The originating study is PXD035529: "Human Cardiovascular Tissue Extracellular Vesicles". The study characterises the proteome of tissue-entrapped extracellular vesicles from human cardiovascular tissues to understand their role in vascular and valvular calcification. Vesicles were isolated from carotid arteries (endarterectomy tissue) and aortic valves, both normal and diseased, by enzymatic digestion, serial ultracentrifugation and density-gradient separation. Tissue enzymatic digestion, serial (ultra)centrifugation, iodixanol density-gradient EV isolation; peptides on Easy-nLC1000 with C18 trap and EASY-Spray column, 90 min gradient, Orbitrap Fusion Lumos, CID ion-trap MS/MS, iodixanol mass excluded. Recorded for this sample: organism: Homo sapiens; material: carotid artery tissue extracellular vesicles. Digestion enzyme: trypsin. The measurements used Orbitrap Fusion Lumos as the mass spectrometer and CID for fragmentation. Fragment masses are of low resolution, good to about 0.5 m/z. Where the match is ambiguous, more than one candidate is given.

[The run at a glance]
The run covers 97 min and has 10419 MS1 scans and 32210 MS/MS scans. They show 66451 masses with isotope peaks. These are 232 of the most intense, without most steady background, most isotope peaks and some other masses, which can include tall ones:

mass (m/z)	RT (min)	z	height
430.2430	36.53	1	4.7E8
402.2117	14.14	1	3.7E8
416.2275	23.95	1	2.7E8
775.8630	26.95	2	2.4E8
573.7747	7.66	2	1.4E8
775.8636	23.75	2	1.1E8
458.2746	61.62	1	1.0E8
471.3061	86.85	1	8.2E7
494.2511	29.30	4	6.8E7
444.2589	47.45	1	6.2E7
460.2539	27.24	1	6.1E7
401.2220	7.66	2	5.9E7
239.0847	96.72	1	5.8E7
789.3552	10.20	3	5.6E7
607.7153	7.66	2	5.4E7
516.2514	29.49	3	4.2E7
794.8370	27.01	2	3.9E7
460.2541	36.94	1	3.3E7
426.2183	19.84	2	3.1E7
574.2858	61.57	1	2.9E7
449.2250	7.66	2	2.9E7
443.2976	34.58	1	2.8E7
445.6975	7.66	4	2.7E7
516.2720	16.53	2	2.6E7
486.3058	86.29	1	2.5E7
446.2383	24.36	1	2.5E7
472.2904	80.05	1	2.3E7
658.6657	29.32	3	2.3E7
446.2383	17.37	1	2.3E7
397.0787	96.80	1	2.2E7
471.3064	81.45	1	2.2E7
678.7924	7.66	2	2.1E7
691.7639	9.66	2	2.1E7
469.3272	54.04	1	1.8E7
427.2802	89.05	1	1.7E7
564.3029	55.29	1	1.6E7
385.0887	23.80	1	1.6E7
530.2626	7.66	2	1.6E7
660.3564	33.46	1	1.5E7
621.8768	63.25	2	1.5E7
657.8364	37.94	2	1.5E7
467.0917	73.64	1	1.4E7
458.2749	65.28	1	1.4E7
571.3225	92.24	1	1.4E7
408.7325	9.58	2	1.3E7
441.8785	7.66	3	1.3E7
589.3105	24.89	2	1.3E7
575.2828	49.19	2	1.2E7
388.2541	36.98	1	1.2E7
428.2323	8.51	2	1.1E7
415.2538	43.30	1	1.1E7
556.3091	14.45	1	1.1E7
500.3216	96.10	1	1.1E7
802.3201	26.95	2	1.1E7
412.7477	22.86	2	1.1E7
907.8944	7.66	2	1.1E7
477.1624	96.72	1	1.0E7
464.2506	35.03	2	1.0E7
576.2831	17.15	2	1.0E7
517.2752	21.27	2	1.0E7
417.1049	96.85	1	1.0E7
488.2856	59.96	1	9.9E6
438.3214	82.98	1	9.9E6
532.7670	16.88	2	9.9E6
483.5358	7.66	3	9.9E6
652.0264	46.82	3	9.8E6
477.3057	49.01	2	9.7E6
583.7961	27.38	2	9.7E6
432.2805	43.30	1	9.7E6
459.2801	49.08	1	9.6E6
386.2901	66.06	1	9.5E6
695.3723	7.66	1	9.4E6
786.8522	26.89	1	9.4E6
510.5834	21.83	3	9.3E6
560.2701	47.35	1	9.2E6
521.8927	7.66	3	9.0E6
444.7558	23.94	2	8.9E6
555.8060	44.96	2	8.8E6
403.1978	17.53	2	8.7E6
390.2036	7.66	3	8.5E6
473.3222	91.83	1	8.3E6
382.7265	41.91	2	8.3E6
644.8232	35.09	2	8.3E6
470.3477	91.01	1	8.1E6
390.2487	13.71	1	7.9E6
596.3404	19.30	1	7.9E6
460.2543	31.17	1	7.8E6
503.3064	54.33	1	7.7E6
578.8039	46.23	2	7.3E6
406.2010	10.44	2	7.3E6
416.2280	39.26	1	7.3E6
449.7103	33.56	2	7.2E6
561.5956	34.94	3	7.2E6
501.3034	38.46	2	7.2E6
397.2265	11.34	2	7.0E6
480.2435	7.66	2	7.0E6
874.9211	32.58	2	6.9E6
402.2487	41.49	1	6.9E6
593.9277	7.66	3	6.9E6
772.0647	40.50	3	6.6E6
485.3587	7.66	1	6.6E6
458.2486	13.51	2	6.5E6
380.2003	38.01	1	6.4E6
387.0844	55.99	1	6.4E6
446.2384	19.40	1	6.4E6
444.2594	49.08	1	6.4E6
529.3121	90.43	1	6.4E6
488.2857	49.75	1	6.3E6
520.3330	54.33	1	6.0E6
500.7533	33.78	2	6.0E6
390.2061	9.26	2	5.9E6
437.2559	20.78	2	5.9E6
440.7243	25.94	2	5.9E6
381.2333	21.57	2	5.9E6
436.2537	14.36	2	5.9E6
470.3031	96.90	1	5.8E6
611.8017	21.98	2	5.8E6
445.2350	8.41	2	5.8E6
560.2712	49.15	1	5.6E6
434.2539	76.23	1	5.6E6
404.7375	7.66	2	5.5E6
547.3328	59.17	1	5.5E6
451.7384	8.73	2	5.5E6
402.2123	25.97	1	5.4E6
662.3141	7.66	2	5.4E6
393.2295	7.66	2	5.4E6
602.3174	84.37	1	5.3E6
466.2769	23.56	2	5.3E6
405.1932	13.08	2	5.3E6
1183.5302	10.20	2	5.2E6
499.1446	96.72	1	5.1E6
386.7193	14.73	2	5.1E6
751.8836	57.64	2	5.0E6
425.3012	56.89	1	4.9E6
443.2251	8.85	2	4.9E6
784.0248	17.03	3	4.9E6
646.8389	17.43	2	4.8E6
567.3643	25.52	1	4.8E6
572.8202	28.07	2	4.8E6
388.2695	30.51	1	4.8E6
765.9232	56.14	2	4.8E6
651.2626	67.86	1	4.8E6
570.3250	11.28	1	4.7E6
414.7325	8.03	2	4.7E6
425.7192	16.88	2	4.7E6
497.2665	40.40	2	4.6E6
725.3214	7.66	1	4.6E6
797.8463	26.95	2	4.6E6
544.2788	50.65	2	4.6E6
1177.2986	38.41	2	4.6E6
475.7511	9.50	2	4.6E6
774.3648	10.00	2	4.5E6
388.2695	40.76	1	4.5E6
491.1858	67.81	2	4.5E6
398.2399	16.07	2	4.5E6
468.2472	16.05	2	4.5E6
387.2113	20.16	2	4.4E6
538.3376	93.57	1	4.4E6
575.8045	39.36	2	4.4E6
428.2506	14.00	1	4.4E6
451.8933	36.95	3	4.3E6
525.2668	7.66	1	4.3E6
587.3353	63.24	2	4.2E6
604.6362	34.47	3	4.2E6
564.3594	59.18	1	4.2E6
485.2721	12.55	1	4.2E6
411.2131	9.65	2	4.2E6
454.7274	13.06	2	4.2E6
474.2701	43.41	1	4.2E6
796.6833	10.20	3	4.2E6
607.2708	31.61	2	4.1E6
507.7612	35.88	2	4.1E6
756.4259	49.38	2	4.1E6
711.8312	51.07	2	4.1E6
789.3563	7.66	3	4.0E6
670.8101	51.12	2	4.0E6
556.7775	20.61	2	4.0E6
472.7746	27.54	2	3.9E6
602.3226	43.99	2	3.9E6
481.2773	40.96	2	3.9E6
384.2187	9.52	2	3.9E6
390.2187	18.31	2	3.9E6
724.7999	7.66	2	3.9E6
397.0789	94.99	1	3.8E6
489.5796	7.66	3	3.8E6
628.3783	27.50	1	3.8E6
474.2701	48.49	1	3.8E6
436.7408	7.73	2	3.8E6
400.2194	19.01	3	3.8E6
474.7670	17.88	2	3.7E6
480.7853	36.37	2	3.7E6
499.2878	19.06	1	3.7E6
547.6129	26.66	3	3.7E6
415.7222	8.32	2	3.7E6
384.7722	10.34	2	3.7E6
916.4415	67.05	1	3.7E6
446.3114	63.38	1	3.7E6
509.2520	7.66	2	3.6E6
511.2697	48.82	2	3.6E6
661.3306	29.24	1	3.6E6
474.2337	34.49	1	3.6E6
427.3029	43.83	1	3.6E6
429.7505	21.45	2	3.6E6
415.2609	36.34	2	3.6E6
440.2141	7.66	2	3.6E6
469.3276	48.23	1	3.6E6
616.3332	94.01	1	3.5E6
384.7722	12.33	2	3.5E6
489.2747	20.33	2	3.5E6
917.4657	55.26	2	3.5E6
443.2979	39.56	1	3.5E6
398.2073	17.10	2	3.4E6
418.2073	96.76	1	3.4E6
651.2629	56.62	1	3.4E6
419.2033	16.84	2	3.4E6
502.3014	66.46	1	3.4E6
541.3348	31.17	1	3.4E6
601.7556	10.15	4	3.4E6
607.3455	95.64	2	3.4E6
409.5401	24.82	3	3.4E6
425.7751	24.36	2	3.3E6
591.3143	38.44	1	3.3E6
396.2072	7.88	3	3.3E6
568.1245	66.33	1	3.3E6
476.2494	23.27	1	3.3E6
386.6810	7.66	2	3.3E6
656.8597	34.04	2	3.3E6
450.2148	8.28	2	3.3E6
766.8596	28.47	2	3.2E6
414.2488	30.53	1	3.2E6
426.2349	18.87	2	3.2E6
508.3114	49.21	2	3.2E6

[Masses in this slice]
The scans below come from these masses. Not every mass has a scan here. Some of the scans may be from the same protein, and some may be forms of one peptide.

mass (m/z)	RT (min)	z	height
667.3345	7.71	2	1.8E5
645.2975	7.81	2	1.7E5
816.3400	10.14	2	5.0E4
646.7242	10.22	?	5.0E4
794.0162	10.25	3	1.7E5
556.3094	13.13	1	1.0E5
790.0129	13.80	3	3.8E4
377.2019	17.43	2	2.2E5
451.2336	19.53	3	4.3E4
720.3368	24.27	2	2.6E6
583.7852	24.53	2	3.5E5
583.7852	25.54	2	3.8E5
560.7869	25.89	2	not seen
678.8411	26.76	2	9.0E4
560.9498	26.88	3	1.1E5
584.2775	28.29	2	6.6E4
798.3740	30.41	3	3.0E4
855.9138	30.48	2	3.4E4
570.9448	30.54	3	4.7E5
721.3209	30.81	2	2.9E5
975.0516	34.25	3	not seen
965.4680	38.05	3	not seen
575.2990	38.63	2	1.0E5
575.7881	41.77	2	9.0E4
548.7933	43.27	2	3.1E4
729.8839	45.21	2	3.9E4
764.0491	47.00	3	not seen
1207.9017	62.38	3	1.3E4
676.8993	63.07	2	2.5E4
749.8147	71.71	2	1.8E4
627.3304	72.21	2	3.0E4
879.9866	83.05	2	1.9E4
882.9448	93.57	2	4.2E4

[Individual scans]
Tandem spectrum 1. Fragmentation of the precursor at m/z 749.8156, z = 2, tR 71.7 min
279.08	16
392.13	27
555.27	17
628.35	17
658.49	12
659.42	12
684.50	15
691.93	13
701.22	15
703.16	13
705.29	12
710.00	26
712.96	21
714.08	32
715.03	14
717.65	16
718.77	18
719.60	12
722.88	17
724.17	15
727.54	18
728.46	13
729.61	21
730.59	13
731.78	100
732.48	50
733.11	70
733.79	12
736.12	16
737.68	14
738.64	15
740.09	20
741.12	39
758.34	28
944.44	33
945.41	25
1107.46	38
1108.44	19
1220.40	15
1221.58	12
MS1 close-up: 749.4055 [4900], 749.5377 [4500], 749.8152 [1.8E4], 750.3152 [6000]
Ranked matches:
- DYLYWDYSMDK	secure, 98%
From: Neutral metalloproteinase (nprA, A0A0S3Q276, Hathewaya histolytica)
Peak annotations:
279.08: b2
392.13: b3
555.27: b4
741.12: prec-18(2+)
758.34: y6
944.44: y7
945.41: y7 M+1
1107.46: y8
1108.44: y8 M+1
1220.40: y9
1221.58: y9 M+1

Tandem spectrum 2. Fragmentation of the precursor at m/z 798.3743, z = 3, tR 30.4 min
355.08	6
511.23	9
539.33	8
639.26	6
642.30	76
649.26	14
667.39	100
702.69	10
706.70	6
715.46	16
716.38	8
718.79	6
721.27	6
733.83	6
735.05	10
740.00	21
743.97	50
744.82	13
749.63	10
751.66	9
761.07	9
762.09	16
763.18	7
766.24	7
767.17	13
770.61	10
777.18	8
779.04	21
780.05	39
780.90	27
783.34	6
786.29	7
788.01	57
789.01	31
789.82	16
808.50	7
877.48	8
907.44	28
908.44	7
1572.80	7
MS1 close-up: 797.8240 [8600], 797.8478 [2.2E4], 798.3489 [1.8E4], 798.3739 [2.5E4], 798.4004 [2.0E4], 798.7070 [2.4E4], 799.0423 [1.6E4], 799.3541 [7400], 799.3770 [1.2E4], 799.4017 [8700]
Ranked matches:
- TGP(ox)P(ox)GPP(ox)GVVGPQGPTGETGPM(ox)GER	outside chance, 15%
- TGPP(ox)GP(ox)P(ox)GVVGPQGPTGETGPM(ox)GER	outside chance, 15%
These differ only in where the modification sits.
From: Collagen alpha-1(V) chain (COL5A1, P20908), if the peptide is right
Peak annotations, taking the likeliest candidate:
511.23: a6
539.33: b6
715.46: y14(2+)
735.05: y15-18(2+)
743.97: y15(2+)
751.66: b17(2+)
808.50: b9
907.44: b10
908.44: b10 M+1

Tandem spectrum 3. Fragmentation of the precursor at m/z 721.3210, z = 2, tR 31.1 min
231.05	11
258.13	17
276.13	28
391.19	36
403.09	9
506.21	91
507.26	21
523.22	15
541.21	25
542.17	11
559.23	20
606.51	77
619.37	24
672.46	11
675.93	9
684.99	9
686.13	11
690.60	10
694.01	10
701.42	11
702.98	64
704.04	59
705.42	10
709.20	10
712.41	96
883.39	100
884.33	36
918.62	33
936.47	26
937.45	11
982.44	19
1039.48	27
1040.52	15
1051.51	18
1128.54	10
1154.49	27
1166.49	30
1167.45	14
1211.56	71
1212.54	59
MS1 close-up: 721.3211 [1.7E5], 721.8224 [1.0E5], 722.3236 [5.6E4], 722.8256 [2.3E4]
Ranked matches:
- TEGDGVYTLN(deam)N(deam)EK	secure, 99%
From: Haptoglobin (HP, P00738)
Peak annotations:
231.05: b2
258.13: y2-18
276.13: y2
391.19: y3
403.09: b4
506.21: y4
507.26: y4 M+1
541.21: b6-18
542.17: b6-18 M+1
559.23: b6
606.51: y11(2+)
619.37: y5
712.41: prec-18(2+)
883.39: y7
884.33: y7 M+1
936.47: b9
937.45: b9 M+1
982.44: y8
1039.48: y9
1040.52: y9 M+1
1051.51: b10
1154.49: y10
1166.49: b11
1167.45: b11 M+1
1211.56: y11
1212.54: y11 M+1

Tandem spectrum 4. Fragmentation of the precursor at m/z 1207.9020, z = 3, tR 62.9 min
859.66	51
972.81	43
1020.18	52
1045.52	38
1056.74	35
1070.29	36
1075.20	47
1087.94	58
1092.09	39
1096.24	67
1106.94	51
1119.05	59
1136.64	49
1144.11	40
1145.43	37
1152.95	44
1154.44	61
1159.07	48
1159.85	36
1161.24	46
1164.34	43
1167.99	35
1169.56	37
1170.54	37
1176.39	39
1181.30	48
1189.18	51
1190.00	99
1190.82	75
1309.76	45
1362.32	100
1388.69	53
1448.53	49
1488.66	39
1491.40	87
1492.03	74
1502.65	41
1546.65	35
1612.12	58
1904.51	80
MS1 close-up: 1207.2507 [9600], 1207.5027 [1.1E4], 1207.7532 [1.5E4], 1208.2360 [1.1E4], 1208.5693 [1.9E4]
Ranked matches:
- VDNALQSGN(deam)SQESVTEQDSKDSTYSLSSTLTLSK via the M+1 peak	outside chance, 20%
- VDNALQSGN(deam)SQ(deam)ESVTEQDSKDSTYSLSSTLTLSK	outside chance, 15%
- VDNALQ(deam)SGNSQESVTEQDSKDSTYSLSSTLTLSK via the M+1 peak	outside chance, 5%
From: Immunoglobulin kappa light chain (P0DOX7) (or a close relative), if the peptide is right
Peak annotations, taking the likeliest candidate:
859.66: y16(2+)
1045.52: y19(2+)
1096.24: y20(2+)
1145.43: y21(2+)
1161.24: b22(2+)
1189.18: y22(2+)
1502.65: y14

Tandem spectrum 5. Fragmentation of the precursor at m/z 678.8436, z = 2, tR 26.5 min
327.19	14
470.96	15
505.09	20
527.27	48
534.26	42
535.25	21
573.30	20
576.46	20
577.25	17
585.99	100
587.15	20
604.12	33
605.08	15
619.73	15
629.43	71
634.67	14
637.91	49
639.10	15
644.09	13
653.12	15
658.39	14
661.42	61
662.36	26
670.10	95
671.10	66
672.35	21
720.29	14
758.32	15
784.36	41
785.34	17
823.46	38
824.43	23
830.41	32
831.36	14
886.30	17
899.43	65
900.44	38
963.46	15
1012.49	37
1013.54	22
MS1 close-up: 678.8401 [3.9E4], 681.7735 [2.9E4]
Ranked matches:
- VSSAIDLHGENSK	secure, 99%
From: Neutral metalloproteinase (nprA, A0A0S3Q276, Hathewaya histolytica)
Peak annotations:
327.19: b4-18
534.26: y5
573.30: b6
585.99: y11(2+)
629.43: y12(2+)
658.39: a7
670.10: prec-18(2+)
784.36: y7
785.34: y7 M+1
823.46: b8
824.43: b8 M+1
899.43: y8
900.44: y8 M+1
1012.49: y9
1013.54: y9 M+1

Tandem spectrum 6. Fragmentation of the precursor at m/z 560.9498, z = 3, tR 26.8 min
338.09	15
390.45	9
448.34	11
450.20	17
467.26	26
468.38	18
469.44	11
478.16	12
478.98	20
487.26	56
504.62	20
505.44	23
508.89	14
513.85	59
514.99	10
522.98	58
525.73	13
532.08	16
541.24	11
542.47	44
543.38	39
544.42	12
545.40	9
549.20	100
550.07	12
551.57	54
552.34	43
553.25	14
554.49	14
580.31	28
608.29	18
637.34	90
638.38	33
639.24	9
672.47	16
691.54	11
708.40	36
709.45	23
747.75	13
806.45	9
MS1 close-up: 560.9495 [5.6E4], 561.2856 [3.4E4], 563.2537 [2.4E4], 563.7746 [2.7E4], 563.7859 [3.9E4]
Ranked matches:
- FTHAVTQSTAGLEYR	probable, 90%
From: Neutral metalloproteinase (nprA, A0A0S3Q276, Hathewaya histolytica)
Peak annotations:
338.09: y2
450.20: y3-17
467.26: y3
487.26: b9(2+)
513.85: b10-18(2+)
522.98: b10(2+)
542.47: b11-18(2+)
551.57: b11(2+)
580.31: y4
608.29: b12(2+)
637.34: y5
638.38: y5 M+1
672.47: b13(2+)
708.40: y6

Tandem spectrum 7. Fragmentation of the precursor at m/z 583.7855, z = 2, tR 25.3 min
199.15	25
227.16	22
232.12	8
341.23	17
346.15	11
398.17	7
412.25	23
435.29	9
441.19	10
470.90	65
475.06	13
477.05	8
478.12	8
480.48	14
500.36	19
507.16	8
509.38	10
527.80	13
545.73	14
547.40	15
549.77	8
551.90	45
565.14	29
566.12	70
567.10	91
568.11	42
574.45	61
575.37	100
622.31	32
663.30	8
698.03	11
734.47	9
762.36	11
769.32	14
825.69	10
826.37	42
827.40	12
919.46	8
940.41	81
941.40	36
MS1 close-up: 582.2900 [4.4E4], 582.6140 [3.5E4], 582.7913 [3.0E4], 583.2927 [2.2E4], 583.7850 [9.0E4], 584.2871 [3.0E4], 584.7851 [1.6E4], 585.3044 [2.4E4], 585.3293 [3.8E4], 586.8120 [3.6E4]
Ranked matches:
- ILNGM(ox)FENGR	secure, 99%
From: Neutral metalloproteinase (nprA, A0A0S3Q276, Hathewaya histolytica)
Peak annotations:
199.15: a2
227.16: b2
232.12: y2
341.23: b3
346.15: y3
398.17: b4
470.90: y8(2+)
574.45: prec-18(2+)
622.31: y5
769.32: y6
826.37: y7
827.40: y7 M+1
940.41: y8
941.40: y8 M+1

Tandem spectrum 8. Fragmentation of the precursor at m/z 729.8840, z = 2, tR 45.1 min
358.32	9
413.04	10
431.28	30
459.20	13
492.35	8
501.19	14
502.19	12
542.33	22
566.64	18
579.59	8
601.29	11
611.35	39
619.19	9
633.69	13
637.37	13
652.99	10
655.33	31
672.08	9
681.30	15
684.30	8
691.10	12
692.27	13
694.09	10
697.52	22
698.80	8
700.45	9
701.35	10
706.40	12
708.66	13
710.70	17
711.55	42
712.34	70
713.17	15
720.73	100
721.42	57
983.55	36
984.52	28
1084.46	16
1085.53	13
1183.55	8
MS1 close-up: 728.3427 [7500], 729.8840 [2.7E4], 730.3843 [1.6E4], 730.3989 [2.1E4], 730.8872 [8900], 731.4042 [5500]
Ranked matches:
- QFVTPADVVSGNPK	secure, 99%
From: Plastin-3 (PLS3, P13797) (or a close relative)
Peak annotations:
358.32: y3 or b3-17
459.20: b4-17
492.35: y10(2+)
601.29: y6
700.45: y7
720.73: prec-18(2+)
983.55: y10
984.52: y10 M+1
1084.46: y11
1085.53: y11 M+1
1183.55: y12

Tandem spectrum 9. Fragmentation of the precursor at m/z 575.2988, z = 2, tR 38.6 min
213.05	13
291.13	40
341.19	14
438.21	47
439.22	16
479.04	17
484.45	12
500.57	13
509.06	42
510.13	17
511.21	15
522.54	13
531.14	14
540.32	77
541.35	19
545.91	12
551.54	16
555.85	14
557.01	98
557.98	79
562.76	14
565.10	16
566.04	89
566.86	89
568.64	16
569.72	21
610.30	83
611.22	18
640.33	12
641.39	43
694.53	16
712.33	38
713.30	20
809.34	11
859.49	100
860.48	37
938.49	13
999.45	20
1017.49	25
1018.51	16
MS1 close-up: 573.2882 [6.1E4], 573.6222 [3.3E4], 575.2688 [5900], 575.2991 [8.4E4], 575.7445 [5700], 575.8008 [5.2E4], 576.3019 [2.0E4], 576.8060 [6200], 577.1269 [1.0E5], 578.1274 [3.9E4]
Ranked matches:
- VIQAQTAFSAN	secure, 99%
From: Syntenin-1 (SDCBP, O00560)
Peak annotations:
213.05: b2
291.13: y3
341.19: b3
438.21: y4
439.22: y4 M+1
509.06: y5
510.13: y5 M+1
540.32: b5
541.35: b5 M+1
566.04: prec-18(2+)
610.30: y6
611.22: y6 M+1
641.39: b6
712.33: b7
713.30: b7 M+1
809.34: y8
859.49: b8
860.48: b8 M+1
999.45: b10-18
1017.49: b10
1018.51: b10 M+1

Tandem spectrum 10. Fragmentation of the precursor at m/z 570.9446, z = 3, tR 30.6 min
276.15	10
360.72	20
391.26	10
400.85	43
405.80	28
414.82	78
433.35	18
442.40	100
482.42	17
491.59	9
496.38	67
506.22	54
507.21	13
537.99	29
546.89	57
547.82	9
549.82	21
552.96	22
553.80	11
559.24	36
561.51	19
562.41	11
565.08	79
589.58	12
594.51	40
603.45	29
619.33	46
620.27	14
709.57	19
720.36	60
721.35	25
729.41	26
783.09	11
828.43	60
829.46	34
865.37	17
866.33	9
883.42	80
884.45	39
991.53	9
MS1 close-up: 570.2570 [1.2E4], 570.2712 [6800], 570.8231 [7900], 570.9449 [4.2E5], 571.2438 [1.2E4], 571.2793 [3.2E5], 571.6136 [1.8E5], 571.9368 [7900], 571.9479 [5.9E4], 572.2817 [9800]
Against scan 3, the neutral mass is about 269.18 Da heavier. Recurring here: that scan's y2, y3, y4, y5 and y7. Moved by the same mass: scan 3's b6 to 828.43 (b8 here).
Ranked matches:
- LRTEGDGVYTLN(deam)N(deam)EK	secure, 99%
From: Haptoglobin (HP, P00738)
Peak annotations:
276.15: y2
360.72: y6(2+)
391.26: y3
405.80: b8-18(2+)
414.82: b8(2+)
433.35: y7-18(2+)
442.40: y7(2+)
491.59: y8(2+)
496.38: b9(2+)
506.22: y4
507.21: y4 M+1
537.99: b10-18(2+)
546.89: b10(2+)
565.08: prec-18(3+)
594.51: b11-18(2+)
603.45: b11(2+)
619.33: y5
620.27: y5 M+1
709.57: b13-18(2+)
720.36: y6
729.41: b7
783.09: b14(2+)
828.43: b8
829.46: b8 M+1
865.37: y7-18
866.33: y7-18 M+1
883.42: y7
884.45: y7 M+1
991.53: b9

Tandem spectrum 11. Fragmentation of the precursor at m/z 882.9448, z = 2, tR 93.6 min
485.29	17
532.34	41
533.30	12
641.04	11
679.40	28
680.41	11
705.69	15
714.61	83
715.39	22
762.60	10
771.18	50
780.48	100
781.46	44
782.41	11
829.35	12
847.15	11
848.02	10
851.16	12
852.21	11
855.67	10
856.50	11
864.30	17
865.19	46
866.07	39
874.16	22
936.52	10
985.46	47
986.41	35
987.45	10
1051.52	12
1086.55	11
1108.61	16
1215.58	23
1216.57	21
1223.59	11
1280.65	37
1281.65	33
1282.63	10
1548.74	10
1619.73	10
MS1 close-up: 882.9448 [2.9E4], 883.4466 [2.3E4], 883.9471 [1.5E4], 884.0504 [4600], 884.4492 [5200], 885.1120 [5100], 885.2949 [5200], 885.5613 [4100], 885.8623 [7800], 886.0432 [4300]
Ranked matches:
- (pyro)-QILFGDGDGVTFSNLAK	secure, 99%
From: Neutral metalloproteinase (nprA, A0A0S3Q276, Hathewaya histolytica)
Peak annotations:
485.29: b4
532.34: y5
533.30: y5 M+1
641.04: y13(2+)
679.40: y6
680.41: y6 M+1
714.61: y14(2+)
771.18: y15(2+)
780.48: y7
781.46: y7 M+1
829.35: b8
874.16: prec-18(2+)
936.52: y9
985.46: b10
986.41: b10 M+1
1051.52: y10
1086.55: b11
1108.61: y11
1215.58: b12-18
1223.59: y12
1280.65: y13
1281.65: y13 M+1

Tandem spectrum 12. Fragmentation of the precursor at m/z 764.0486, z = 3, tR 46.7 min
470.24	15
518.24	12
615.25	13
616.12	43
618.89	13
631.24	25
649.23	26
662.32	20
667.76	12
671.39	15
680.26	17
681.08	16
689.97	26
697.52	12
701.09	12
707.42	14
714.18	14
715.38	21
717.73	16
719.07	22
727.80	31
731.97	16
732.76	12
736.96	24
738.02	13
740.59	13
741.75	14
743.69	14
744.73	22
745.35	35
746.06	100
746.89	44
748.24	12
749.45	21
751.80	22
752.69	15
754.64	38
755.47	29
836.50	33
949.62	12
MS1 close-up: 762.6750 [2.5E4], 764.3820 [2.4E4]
Ranked matches:
- VTEQDSKDSTYSLSSTLTLSK	favoured, 80%
From: Immunoglobulin kappa light chain (P0DOX7) (or a close relative), if the peptide is right
Peak annotations:
662.32: y6
671.39: b12(2+)
727.80: b13(2+)
749.45: y7
751.80: y14(2+)
836.50: y8
949.62: y9

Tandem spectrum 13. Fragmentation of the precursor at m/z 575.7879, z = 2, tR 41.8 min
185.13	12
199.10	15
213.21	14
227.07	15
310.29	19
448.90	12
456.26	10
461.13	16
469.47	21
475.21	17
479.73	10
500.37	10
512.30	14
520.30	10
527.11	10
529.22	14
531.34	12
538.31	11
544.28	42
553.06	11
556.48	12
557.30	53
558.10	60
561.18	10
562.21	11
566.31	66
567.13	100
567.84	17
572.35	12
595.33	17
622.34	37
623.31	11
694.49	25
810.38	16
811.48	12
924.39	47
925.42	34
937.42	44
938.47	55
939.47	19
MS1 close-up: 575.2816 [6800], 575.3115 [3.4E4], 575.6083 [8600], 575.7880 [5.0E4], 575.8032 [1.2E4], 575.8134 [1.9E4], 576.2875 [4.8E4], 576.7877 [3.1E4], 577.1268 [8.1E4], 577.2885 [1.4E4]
Compared with scan 7, this peptide measures about 16.00 Da lighter. Recurring here: scan 7's b2 and y5. Moved by the same mass: that scan's y7 to 810.38, y8 to 924.39.
Ranked matches:
- ILNGMFENGR	probable, 90%
From: Neutral metalloproteinase (nprA, A0A0S3Q276, Hathewaya histolytica)
Peak annotations:
199.10: a2
227.07: b2
475.21: y4
512.30: b5-17
529.22: b5
567.13: prec-18(2+)
622.34: y5
623.31: y5 M+1
810.38: y7
924.39: y8
925.42: y8 M+1

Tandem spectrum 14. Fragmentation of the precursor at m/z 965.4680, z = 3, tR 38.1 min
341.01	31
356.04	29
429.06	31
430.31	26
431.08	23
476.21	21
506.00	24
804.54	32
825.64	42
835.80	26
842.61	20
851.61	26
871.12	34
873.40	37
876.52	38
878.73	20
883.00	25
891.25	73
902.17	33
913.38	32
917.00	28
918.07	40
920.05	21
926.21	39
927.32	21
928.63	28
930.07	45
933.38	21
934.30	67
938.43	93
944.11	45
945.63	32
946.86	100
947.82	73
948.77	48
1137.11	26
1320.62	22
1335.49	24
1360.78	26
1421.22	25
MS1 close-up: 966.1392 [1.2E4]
Ranked matches:
- AQ(deam)GPAASAEEPKPVEAPAAN(deam)SDQTVTVKE	outside chance, 20%
- AQ(deam)GPAASAEEPKPVEAPAANSDQ(deam)TVTVKE	outside chance, 10%
These differ only in where the modification sits.
From: Brain acid soluble protein 1 (BASP1, P80723), if the peptide is right
Peak annotations, taking the likeliest candidate:
476.21: y4
506.00: b11(2+)
804.54: y7
878.73: y17(2+) or b19-18(2+)
913.38: b10
1360.78: y13

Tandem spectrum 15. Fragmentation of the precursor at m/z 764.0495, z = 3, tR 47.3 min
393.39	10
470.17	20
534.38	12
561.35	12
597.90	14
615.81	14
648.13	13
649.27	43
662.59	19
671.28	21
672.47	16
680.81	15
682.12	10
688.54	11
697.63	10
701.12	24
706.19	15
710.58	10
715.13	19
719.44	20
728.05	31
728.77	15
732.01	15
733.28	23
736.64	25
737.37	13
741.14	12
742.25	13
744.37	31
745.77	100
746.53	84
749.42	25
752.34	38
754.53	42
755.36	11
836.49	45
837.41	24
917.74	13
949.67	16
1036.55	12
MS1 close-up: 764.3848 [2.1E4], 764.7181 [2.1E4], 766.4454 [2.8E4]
Ranked matches:
- VTEQDSKDSTYSLSSTLTLSK	probable, 90%
From: Immunoglobulin kappa light chain (P0DOX7) (or a close relative)
Peak annotations:
561.35: y5
662.59: y6 or b12-18(2+)
671.28: b12(2+)
697.63: y19(3+)
728.05: b13(2+)
749.42: y7
752.34: y14(2+)
836.49: y8
837.41: y8 M+1
949.67: y9
1036.55: y10

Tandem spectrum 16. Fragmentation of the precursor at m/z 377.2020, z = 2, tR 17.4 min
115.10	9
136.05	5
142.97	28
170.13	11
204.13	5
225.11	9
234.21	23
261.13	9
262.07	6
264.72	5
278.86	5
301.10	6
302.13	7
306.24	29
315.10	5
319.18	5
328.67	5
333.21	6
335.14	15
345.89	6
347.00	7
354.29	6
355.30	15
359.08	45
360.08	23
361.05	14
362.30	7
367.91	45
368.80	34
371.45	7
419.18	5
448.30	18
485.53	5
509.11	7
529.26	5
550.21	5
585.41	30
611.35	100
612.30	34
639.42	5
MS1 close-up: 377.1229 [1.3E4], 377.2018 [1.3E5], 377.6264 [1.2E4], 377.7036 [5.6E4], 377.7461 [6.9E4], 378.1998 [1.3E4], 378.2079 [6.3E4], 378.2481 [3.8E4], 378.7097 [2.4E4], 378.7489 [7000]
Ranked matches:
- AAYLMGK	probable, 90%
From: Neutral metalloproteinase (nprA, A0A0S3Q276, Hathewaya histolytica)
Peak annotations:
115.10: a2
136.05: Y immonium
142.97: b2
204.13: y2
225.11: y4(2+)
306.24: b3
335.14: y3
367.91: prec-18(2+)
419.18: b4
448.30: y4
550.21: b5
611.35: y5
612.30: y5 M+1

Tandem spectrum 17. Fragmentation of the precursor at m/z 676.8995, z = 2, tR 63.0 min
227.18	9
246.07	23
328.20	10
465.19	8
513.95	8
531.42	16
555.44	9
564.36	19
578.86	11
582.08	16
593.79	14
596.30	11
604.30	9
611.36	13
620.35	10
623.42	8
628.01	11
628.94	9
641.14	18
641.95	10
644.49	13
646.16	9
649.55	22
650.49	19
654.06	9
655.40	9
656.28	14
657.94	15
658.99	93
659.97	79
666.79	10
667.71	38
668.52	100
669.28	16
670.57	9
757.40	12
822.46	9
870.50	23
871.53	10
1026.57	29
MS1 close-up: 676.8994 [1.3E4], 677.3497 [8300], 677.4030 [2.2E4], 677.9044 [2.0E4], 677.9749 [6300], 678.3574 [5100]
Ranked matches: no confident match

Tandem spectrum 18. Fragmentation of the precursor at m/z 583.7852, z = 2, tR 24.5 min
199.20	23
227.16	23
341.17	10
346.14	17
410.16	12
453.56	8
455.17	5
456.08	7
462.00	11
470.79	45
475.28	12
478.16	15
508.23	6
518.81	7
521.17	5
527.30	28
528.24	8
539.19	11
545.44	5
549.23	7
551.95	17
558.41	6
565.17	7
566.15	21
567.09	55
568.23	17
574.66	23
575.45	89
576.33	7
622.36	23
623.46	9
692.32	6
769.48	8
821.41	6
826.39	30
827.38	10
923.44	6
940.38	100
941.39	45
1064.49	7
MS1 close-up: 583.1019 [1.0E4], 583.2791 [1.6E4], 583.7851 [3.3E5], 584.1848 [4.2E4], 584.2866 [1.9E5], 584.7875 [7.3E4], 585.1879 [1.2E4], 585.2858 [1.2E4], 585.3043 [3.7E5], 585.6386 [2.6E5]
Same precursor as scan 7. The peaks in common include scan 7's b2, b3, y3, y5, y6, y7, y8 and y8(2+).
Ranked matches:
- ILNGM(ox)FENGR	secure, 99%
From: Neutral metalloproteinase (nprA, A0A0S3Q276, Hathewaya histolytica)
Peak annotations:
199.20: a2
227.16: b2
341.17: b3
346.14: y3
470.79: y8(2+)
475.28: y4
527.30: b5-18 or y9(2+)
545.44: b5
574.66: prec-18(2+)
622.36: y5
623.46: y5 M+1
692.32: b6
769.48: y6
821.41: b7
826.39: y7
827.38: y7 M+1
923.44: y8-17
940.38: y8
941.39: y8 M+1

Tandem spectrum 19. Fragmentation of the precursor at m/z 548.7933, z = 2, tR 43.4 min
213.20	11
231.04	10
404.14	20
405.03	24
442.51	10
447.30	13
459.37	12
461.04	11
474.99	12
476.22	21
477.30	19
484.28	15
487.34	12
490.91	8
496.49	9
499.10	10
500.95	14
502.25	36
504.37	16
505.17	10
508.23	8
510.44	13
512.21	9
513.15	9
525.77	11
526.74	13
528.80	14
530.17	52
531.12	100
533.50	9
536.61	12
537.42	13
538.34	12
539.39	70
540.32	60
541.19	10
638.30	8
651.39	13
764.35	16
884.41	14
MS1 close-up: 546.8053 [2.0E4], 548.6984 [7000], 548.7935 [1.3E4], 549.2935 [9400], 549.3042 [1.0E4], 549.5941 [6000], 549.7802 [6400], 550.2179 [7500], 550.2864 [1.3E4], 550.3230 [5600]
Ranked matches:
- VIFVYAGDGR	secure, 98%
From: Ornithine carbamoyltransferase (argF3, A0A4U9QVK7, Hathewaya histolytica)
Peak annotations:
213.20: b2
404.14: y4
459.37: b4
539.39: prec-18(2+)
638.30: y6
884.41: y8

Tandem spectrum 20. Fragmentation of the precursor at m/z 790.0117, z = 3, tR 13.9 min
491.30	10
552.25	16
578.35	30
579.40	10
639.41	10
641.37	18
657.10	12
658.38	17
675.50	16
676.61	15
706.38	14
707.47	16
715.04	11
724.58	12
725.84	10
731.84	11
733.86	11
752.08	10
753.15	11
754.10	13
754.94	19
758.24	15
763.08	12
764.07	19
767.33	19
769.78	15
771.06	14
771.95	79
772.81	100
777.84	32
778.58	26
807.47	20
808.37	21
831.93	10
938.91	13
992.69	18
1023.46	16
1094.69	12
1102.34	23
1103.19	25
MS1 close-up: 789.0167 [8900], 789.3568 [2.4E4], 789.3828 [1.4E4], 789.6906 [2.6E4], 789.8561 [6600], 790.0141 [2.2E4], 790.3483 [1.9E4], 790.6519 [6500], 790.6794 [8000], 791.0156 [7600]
Ranked matches:
- APNTPASGAN(deam)GDGSM(ox)SQ(deam)TQSGSTVK	favoured, 70%
- APNTPASGAN(deam)GDGSM(ox)SQTQ(deam)SGSTVK	outside chance, 15%
These differ only in where the modification sits.
From: Protease 1 (P15636, Achromobacter lyticus), a common contaminant
Peak annotations, taking the likeliest candidate:
491.30: y5
552.25: b6
578.35: y6
579.40: y6 M+1
639.41: b7
706.38: y7
767.33: b9
807.47: y8
831.93: b18(2+)
1023.46: y10

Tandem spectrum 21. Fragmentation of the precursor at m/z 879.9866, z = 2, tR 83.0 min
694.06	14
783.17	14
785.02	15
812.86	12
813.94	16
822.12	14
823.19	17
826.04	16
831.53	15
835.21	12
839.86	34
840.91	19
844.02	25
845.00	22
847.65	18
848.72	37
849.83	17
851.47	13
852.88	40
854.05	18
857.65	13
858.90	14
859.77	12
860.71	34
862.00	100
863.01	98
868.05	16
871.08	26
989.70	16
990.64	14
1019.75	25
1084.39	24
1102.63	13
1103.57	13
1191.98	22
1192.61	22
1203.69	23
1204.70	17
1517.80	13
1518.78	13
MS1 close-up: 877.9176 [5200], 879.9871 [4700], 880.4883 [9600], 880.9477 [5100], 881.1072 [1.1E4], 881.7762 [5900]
Ranked matches:
- LQEGQTLEFLVASVPK	probable, 90%
From: Laminin subunit beta-2 (LAMB2, P55268)
Peak annotations:
860.71: y8
871.08: prec-18(2+)
989.70: y9
1102.63: y10
1203.69: y11
1204.70: y11 M+1
1517.80: y14
1518.78: y14 M+1

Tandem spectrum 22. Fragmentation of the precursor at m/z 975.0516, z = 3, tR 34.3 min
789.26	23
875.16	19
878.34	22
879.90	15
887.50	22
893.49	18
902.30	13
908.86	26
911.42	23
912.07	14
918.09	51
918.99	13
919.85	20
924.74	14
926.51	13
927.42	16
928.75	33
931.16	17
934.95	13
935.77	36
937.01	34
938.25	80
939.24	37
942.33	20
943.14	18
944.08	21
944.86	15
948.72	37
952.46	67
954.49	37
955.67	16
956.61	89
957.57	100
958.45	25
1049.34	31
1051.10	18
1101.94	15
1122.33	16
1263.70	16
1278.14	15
Ranked matches:
- CQLCECSGN[+0.9840]IDPMDPDACDPHTGQCLR via the M+1 peak	outside chance, 35%
- CQ[+0.9840]LCECSGNIDPMDPDACDPHTGQCLR via the M+1 peak	outside chance, 5%
From: Laminin subunit beta-2 (LAMB2, P55268), if the peptide is right
Peak annotations, taking the likeliest candidate:
878.34: y16(2+)
893.49: y8-18
911.42: y8
935.77: y17(2+)
948.72: b18(2+)
1122.33: y21(2+)

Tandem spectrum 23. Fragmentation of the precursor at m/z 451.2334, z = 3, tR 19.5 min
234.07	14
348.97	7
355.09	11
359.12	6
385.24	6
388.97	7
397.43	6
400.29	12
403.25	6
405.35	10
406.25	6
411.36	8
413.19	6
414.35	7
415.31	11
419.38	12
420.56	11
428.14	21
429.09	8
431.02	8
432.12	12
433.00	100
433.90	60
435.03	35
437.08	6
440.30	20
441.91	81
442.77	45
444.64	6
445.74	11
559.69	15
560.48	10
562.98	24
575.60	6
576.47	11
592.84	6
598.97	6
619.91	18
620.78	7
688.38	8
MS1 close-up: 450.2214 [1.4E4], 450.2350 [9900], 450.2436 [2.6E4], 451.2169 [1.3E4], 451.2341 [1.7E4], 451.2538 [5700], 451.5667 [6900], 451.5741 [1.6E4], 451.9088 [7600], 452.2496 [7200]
Ranked matches:
- INNFSADIKDSK	favoured, 70%
From: Plastin-3 (PLS3, P13797), if the peptide is right
Peak annotations:
234.07: y2
388.97: y7(2+)
432.12: y8(2+)
559.69: b10(2+)
562.98: y10(2+)
576.47: b5
619.91: y11(2+)

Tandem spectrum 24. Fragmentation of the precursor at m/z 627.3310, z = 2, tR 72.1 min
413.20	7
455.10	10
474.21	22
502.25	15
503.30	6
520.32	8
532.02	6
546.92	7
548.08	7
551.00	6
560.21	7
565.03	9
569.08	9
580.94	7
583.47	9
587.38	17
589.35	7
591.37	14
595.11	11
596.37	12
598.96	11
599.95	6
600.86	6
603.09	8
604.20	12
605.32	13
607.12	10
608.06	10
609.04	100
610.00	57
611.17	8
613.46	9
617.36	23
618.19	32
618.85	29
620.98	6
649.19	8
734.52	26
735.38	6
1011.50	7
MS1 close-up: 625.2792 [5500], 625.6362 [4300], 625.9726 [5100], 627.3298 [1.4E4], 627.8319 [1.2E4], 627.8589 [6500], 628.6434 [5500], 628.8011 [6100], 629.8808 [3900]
Ranked matches:
- EINYFLDLAR	probable, 90%
From: Ornithine carbamoyltransferase (argF3, A0A4U9QVK7, Hathewaya histolytica)
Peak annotations:
474.21: y4
502.25: b4-18
520.32: b4
587.38: y5
618.19: prec-18(2+)
734.52: y6
735.38: y6 M+1
1011.50: y8

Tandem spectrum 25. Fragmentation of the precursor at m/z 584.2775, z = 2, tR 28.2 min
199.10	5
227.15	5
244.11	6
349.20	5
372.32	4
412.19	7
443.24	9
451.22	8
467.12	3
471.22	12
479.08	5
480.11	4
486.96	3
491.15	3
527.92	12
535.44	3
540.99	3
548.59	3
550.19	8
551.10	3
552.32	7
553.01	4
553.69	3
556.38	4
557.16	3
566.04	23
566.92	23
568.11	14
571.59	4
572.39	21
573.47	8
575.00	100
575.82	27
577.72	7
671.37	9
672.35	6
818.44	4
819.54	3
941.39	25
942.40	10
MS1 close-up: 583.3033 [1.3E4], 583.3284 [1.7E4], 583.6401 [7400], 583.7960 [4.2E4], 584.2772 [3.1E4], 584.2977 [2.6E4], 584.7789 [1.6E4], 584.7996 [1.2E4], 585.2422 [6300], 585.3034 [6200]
Ranked matches: no reliable match

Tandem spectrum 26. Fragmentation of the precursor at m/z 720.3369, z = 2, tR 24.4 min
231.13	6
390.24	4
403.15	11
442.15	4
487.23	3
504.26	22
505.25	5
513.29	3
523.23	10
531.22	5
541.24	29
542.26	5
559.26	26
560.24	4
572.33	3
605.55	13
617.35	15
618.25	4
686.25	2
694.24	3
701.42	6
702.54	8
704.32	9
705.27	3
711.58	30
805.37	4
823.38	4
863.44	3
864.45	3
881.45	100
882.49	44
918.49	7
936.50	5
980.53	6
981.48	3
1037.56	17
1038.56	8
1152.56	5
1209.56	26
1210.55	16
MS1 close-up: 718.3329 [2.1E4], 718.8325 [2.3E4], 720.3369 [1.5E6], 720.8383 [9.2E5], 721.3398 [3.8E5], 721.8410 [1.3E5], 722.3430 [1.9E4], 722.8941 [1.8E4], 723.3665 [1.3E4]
Compared with scan 3, this peptide measures about 1.97 Da lighter. Recurring here: that scan's b2, b4, b6 and b9.
Ranked matches:
- TEGDGVYTLNNEK	secure, 99%
From: Haptoglobin (HP, P00738)
Peak annotations:
231.13: b2
390.24: y3
403.15: b4
442.15: b5-18
487.23: y4-17
504.26: y4
505.25: y4 M+1
531.22: a6
541.24: b6-18
559.26: b6
560.24: b6 M+1
605.55: y11(2+)
617.35: y5
618.25: y5 M+1
694.24: a7
701.42: y6-17
704.32: b7-18
705.27: b7-18 M+1
711.58: prec-18(2+)
805.37: b8-18
823.38: b8
863.44: y7-18
864.45: y7-17
881.45: y7
882.49: y7 M+1
918.49: b9-18
936.50: b9
980.53: y8
981.48: y8 M+1
1037.56: y9
1038.56: y9 M+1
1152.56: y10
1209.56: y11
1210.55: y11 M+1

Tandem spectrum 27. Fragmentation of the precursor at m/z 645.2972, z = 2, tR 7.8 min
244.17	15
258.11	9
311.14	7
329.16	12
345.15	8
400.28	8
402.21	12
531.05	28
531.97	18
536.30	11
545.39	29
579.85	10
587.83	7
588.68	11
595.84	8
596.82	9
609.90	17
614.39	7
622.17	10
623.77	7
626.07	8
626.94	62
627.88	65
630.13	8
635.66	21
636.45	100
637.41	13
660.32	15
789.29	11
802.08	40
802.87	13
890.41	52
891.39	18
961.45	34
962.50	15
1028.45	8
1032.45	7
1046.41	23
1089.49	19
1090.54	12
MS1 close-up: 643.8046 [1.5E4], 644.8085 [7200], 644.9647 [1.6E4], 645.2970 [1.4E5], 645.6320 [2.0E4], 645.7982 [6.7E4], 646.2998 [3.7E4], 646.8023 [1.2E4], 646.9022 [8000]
Ranked matches:
- AEGAATEEEGTPK	secure, 99%
From: Brain acid soluble protein 1 (BASP1, P80723)
Peak annotations:
244.17: y2
258.11: b3
311.14: b4-18
329.16: b4
345.15: y3
400.28: b5
402.21: y4
536.30: y11-18(2+)
545.39: y11(2+)
609.90: y12(2+)
630.13: b7
636.45: prec-18(2+)
660.32: y6
789.29: y7
890.41: y8
891.39: y8 M+1
961.45: y9
962.50: y9 M+1
1028.45: b11-18
1032.45: y10
1046.41: b11
1089.49: y11
1090.54: y11 M+1

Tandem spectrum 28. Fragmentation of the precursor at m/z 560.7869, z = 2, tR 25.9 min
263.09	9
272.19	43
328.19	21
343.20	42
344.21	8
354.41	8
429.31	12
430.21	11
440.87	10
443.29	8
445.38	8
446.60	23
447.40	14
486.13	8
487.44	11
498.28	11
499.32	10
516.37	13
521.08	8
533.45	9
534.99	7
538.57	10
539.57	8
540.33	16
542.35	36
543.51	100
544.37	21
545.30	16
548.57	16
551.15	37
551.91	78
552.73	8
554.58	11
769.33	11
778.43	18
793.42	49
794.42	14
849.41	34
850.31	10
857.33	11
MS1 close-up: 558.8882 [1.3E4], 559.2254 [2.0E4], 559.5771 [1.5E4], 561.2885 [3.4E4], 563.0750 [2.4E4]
Ranked matches:
- N(deam)LVTM(ox)TTAPR	secure, 98%
From: Amine oxidase [copper-containing] 3 (AOC3, Q16853)
Peak annotations:
272.19: y2
328.19: b3
343.20: y3
429.31: b4
545.30: y5
551.91: prec-18(2+)
778.43: b7
793.42: y7
794.42: y7 M+1
849.41: b8
850.31: b8 M+1

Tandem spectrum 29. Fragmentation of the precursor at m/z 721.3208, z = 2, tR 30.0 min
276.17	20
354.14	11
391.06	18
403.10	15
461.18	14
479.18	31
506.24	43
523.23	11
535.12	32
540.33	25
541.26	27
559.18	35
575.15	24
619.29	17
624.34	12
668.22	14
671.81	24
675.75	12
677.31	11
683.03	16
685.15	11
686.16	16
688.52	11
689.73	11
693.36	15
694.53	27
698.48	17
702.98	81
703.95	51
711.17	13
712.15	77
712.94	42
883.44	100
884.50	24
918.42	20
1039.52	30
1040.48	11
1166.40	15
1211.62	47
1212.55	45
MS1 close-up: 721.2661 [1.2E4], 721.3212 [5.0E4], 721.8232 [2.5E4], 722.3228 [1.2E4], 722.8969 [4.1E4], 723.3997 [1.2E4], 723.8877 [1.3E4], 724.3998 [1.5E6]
The same precursor as scan 3. The peaks in common include scan 3's b11, y2, y3, y4, y5, y7, y9 and y11.
Ranked matches:
- TEGDGVYTLN(deam)N(deam)EK	secure, 99%
From: Haptoglobin (HP, P00738)
Peak annotations:
276.17: y2
391.06: y3
403.10: b4
506.24: y4
541.26: b6-18
559.18: b6
619.29: y5
712.15: prec-18(2+)
883.44: y7
884.50: y7 M+1
918.42: b9-18
1039.52: y9
1040.48: y9 M+1
1166.40: b11
1211.62: y11
1212.55: y11 M+1

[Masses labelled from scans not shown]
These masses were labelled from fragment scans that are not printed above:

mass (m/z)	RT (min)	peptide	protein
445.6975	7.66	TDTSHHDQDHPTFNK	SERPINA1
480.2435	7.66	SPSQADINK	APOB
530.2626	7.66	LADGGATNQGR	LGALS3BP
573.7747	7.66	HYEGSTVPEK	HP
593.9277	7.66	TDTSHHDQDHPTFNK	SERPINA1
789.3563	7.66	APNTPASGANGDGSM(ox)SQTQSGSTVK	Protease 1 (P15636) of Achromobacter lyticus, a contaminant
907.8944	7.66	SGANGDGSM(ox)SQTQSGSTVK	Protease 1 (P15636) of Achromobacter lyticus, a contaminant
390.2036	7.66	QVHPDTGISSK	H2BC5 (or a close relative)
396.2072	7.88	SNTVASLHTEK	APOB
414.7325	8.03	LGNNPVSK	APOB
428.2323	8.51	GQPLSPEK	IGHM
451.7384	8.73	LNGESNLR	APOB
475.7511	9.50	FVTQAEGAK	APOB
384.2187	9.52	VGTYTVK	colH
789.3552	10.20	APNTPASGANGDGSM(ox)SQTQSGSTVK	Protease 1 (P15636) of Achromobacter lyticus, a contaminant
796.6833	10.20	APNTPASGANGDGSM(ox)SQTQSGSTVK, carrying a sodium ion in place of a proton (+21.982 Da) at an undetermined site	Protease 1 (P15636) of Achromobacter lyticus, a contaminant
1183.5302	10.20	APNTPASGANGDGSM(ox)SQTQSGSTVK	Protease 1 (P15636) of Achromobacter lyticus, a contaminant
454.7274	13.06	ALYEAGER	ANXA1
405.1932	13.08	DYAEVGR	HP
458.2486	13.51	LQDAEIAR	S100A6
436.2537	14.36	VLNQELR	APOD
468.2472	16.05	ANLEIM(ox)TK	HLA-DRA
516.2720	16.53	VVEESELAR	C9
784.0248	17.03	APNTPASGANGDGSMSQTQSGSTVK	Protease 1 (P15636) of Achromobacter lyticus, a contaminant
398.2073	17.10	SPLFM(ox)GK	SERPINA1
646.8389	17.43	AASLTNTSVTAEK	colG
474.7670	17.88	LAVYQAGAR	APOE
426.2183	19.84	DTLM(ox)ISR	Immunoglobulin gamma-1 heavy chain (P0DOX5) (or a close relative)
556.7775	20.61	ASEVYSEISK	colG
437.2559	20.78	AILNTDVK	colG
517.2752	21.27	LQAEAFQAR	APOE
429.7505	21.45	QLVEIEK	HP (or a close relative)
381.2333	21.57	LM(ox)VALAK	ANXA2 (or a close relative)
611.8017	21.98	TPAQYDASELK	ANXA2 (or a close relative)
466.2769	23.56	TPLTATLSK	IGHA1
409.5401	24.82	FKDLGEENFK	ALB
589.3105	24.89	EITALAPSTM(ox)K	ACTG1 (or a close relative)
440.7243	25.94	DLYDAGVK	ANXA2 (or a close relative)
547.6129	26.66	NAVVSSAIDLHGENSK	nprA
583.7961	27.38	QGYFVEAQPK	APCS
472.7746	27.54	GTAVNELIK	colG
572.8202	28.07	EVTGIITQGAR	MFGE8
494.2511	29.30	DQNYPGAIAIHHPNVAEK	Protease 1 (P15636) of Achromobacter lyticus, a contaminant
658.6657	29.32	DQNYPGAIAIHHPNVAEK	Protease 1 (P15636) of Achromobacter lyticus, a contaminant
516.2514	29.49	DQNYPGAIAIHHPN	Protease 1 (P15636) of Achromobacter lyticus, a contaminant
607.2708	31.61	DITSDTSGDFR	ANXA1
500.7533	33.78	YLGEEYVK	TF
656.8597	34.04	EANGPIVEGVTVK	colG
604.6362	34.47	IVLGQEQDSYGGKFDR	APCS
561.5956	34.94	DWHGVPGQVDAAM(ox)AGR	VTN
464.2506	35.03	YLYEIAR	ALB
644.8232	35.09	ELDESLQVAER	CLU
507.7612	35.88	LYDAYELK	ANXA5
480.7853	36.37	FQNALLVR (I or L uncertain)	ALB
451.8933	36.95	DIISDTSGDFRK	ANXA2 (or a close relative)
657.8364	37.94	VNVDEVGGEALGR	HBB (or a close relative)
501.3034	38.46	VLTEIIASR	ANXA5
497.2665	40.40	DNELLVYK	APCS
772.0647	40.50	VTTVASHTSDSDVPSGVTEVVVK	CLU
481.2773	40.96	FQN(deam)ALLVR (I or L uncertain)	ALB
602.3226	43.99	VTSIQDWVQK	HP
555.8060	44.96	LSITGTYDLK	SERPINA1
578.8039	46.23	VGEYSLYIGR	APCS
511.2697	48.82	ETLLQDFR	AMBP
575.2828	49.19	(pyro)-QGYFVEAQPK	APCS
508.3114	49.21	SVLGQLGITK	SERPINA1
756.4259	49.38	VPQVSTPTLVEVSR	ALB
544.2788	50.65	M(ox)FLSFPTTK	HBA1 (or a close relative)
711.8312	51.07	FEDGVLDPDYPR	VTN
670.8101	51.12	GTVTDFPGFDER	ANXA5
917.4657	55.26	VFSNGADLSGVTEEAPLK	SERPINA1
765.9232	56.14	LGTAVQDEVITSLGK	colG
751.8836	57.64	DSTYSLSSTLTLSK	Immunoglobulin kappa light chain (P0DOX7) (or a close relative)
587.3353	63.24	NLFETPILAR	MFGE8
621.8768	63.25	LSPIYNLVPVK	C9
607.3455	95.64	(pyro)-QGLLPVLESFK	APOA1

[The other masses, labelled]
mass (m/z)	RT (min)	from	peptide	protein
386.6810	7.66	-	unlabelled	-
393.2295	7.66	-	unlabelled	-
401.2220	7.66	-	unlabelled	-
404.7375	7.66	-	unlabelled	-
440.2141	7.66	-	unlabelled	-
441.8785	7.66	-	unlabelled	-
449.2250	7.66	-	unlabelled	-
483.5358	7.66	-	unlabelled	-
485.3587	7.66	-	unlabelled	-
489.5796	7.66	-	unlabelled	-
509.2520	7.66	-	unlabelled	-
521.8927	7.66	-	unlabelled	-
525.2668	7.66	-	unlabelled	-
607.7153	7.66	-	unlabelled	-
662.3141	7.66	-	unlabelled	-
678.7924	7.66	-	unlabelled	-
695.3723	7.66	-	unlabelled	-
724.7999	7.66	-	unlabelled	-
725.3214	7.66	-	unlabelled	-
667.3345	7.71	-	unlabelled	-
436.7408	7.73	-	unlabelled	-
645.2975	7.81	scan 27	AEGAATEEEGTPK	BASP1
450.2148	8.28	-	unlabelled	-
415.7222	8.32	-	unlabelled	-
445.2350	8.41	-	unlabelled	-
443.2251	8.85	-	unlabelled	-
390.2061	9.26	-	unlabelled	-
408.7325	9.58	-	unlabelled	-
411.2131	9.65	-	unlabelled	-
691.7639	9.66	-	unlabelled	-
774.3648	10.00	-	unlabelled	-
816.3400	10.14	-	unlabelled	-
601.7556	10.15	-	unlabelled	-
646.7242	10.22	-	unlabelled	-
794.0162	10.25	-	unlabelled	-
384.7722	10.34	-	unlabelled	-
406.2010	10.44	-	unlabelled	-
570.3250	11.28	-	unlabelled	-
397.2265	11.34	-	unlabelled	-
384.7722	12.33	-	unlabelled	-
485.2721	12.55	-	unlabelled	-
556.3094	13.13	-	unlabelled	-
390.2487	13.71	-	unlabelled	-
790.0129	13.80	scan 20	APNTPASGAN(deam)GDGSM(ox)SQ(deam)TQSGSTVK (site uncertain)	Protease 1 (P15636) of Achromobacter lyticus, a contaminant
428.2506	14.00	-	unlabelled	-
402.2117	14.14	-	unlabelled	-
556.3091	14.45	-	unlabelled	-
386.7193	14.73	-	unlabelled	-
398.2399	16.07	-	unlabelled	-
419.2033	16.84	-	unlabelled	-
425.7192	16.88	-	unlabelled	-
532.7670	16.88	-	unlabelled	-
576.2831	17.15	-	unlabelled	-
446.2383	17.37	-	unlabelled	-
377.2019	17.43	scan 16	AAYLMGK	nprA
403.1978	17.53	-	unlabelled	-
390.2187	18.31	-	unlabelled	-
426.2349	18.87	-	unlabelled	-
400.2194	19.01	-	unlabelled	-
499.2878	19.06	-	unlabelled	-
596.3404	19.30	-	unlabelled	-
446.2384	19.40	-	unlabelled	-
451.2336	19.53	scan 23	INNFSADIKDSK (uncertain)	PLS3, if the peptide is right
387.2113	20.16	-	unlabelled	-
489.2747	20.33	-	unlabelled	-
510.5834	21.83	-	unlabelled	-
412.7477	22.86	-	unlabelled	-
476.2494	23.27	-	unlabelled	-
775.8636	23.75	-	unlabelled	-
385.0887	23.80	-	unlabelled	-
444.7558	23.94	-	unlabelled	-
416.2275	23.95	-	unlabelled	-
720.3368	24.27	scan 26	TEGDGVYTLNNEK	HP
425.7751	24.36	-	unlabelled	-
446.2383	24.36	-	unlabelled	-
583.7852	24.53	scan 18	ILNGM(ox)FENGR	nprA
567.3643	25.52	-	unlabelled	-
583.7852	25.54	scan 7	ILNGM(ox)FENGR	nprA
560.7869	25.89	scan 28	N(deam)LVTM(ox)TTAPR	AOC3
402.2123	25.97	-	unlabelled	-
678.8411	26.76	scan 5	VSSAIDLHGENSK	nprA
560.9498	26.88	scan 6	FTHAVTQSTAGLEYR	nprA
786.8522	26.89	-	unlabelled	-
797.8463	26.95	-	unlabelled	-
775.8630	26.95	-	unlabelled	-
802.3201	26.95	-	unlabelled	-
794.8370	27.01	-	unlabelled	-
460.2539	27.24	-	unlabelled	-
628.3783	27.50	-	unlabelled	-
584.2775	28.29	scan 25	unlabelled	-
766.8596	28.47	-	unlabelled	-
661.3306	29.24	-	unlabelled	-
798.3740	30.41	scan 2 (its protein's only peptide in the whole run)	TGP(ox)P(ox)GPP(ox)GVVGPQGPTGETGPM(ox)GER (only a guess)	COL5A1, if the peptide is right (rests on one peptide)
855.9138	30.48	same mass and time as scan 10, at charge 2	LRTEGDGVYTLN(deam)N(deam)EK	HP
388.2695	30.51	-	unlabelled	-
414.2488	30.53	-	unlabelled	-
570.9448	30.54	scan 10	LRTEGDGVYTLN(deam)N(deam)EK	HP
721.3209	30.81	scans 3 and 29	TEGDGVYTLN(deam)N(deam)EK	HP
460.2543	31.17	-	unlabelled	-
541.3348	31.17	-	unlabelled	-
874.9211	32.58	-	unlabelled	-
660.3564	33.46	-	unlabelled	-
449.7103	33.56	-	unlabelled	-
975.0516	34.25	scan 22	CQLCECSGN[+0.9840]IDPMDPDACDPHTGQCLR via the M+1 peak (only a guess)	LAMB2, if the peptide is right
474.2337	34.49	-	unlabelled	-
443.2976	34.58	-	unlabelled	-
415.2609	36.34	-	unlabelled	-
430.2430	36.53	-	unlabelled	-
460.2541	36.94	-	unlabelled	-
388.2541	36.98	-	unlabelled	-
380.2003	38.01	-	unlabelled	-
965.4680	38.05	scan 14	AQ(deam)GPAASAEEPKPVEAPAAN(deam)SDQTVTVKE (only a guess)	BASP1, if the peptide is right
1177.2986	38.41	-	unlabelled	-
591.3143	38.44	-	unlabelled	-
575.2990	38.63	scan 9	VIQAQTAFSAN	SDCBP
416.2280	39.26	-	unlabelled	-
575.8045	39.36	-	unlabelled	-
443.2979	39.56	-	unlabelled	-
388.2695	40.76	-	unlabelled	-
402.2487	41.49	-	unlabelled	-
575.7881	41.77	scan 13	ILNGMFENGR	nprA
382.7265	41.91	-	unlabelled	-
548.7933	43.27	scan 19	VIFVYAGDGR	argF3
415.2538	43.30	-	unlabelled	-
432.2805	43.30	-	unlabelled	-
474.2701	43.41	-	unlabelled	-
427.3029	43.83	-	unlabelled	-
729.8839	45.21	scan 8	QFVTPADVVSGNPK	PLS3 (or a close relative)
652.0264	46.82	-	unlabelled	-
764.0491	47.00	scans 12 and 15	VTEQDSKDSTYSLSSTLTLSK	Immunoglobulin kappa light chain (P0DOX7) (or a close relative)
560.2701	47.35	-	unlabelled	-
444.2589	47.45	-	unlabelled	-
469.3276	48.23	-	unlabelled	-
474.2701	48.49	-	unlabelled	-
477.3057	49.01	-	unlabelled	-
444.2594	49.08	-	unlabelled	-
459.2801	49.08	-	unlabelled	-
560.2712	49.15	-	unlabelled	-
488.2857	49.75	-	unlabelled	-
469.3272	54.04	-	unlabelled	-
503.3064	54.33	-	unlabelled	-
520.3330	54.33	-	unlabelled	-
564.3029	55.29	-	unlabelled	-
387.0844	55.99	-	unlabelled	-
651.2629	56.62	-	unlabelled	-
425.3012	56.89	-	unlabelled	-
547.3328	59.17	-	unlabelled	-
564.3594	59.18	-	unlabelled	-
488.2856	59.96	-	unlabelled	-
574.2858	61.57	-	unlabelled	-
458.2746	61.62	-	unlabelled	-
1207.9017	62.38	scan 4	VDNALQSGN(deam)SQESVTEQDSKDSTYSLSSTLTLSK via the M+1 peak (only a guess)	Immunoglobulin kappa light chain (P0DOX7) (or a close relative), if the peptide is right
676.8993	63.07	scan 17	unlabelled	-
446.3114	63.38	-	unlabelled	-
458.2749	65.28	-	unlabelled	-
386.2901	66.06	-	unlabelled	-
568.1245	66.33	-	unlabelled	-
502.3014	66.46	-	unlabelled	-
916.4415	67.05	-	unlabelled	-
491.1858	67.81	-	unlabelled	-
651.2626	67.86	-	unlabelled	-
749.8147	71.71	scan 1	DYLYWDYSMDK	nprA
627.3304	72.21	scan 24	EINYFLDLAR	argF3
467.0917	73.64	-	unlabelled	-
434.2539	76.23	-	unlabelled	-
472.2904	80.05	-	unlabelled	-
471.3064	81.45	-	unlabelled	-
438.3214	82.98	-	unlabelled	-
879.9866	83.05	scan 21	LQEGQTLEFLVASVPK	LAMB2
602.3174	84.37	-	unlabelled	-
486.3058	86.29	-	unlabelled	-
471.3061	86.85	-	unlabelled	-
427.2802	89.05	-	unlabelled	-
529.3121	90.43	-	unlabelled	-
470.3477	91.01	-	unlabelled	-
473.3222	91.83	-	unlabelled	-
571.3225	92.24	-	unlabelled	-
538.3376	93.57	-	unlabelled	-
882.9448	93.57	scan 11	(pyro)-QILFGDGDGVTFSNLAK	nprA
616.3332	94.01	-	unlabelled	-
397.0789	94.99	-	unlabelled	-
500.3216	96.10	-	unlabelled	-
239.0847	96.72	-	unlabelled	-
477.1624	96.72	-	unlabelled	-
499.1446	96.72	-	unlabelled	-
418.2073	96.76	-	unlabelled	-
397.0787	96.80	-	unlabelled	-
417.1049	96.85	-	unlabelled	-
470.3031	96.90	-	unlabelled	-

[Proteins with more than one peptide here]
- Scans 1, 5, 6, 7, 11, 13, 16 and 18: 6 peptides of Neutral metalloproteinase (nprA, A0A0S3Q276, Hathewaya histolytica). These scans cover residues 237-246, 341-357, 366-380, 438-448, 461-467 and 500-512 of its 532 residues.
- Scans 3, 10, 26 and 29: 2 peptides of Haptoglobin (HP, P00738). These scans cover residues 117-131 of its 406 residues.
- Scans 19 and 24: 2 peptides of Ornithine carbamoyltransferase (argF3, A0A4U9QVK7, Hathewaya histolytica). These scans cover residues 19-28 and 156-165 of its 332 residues.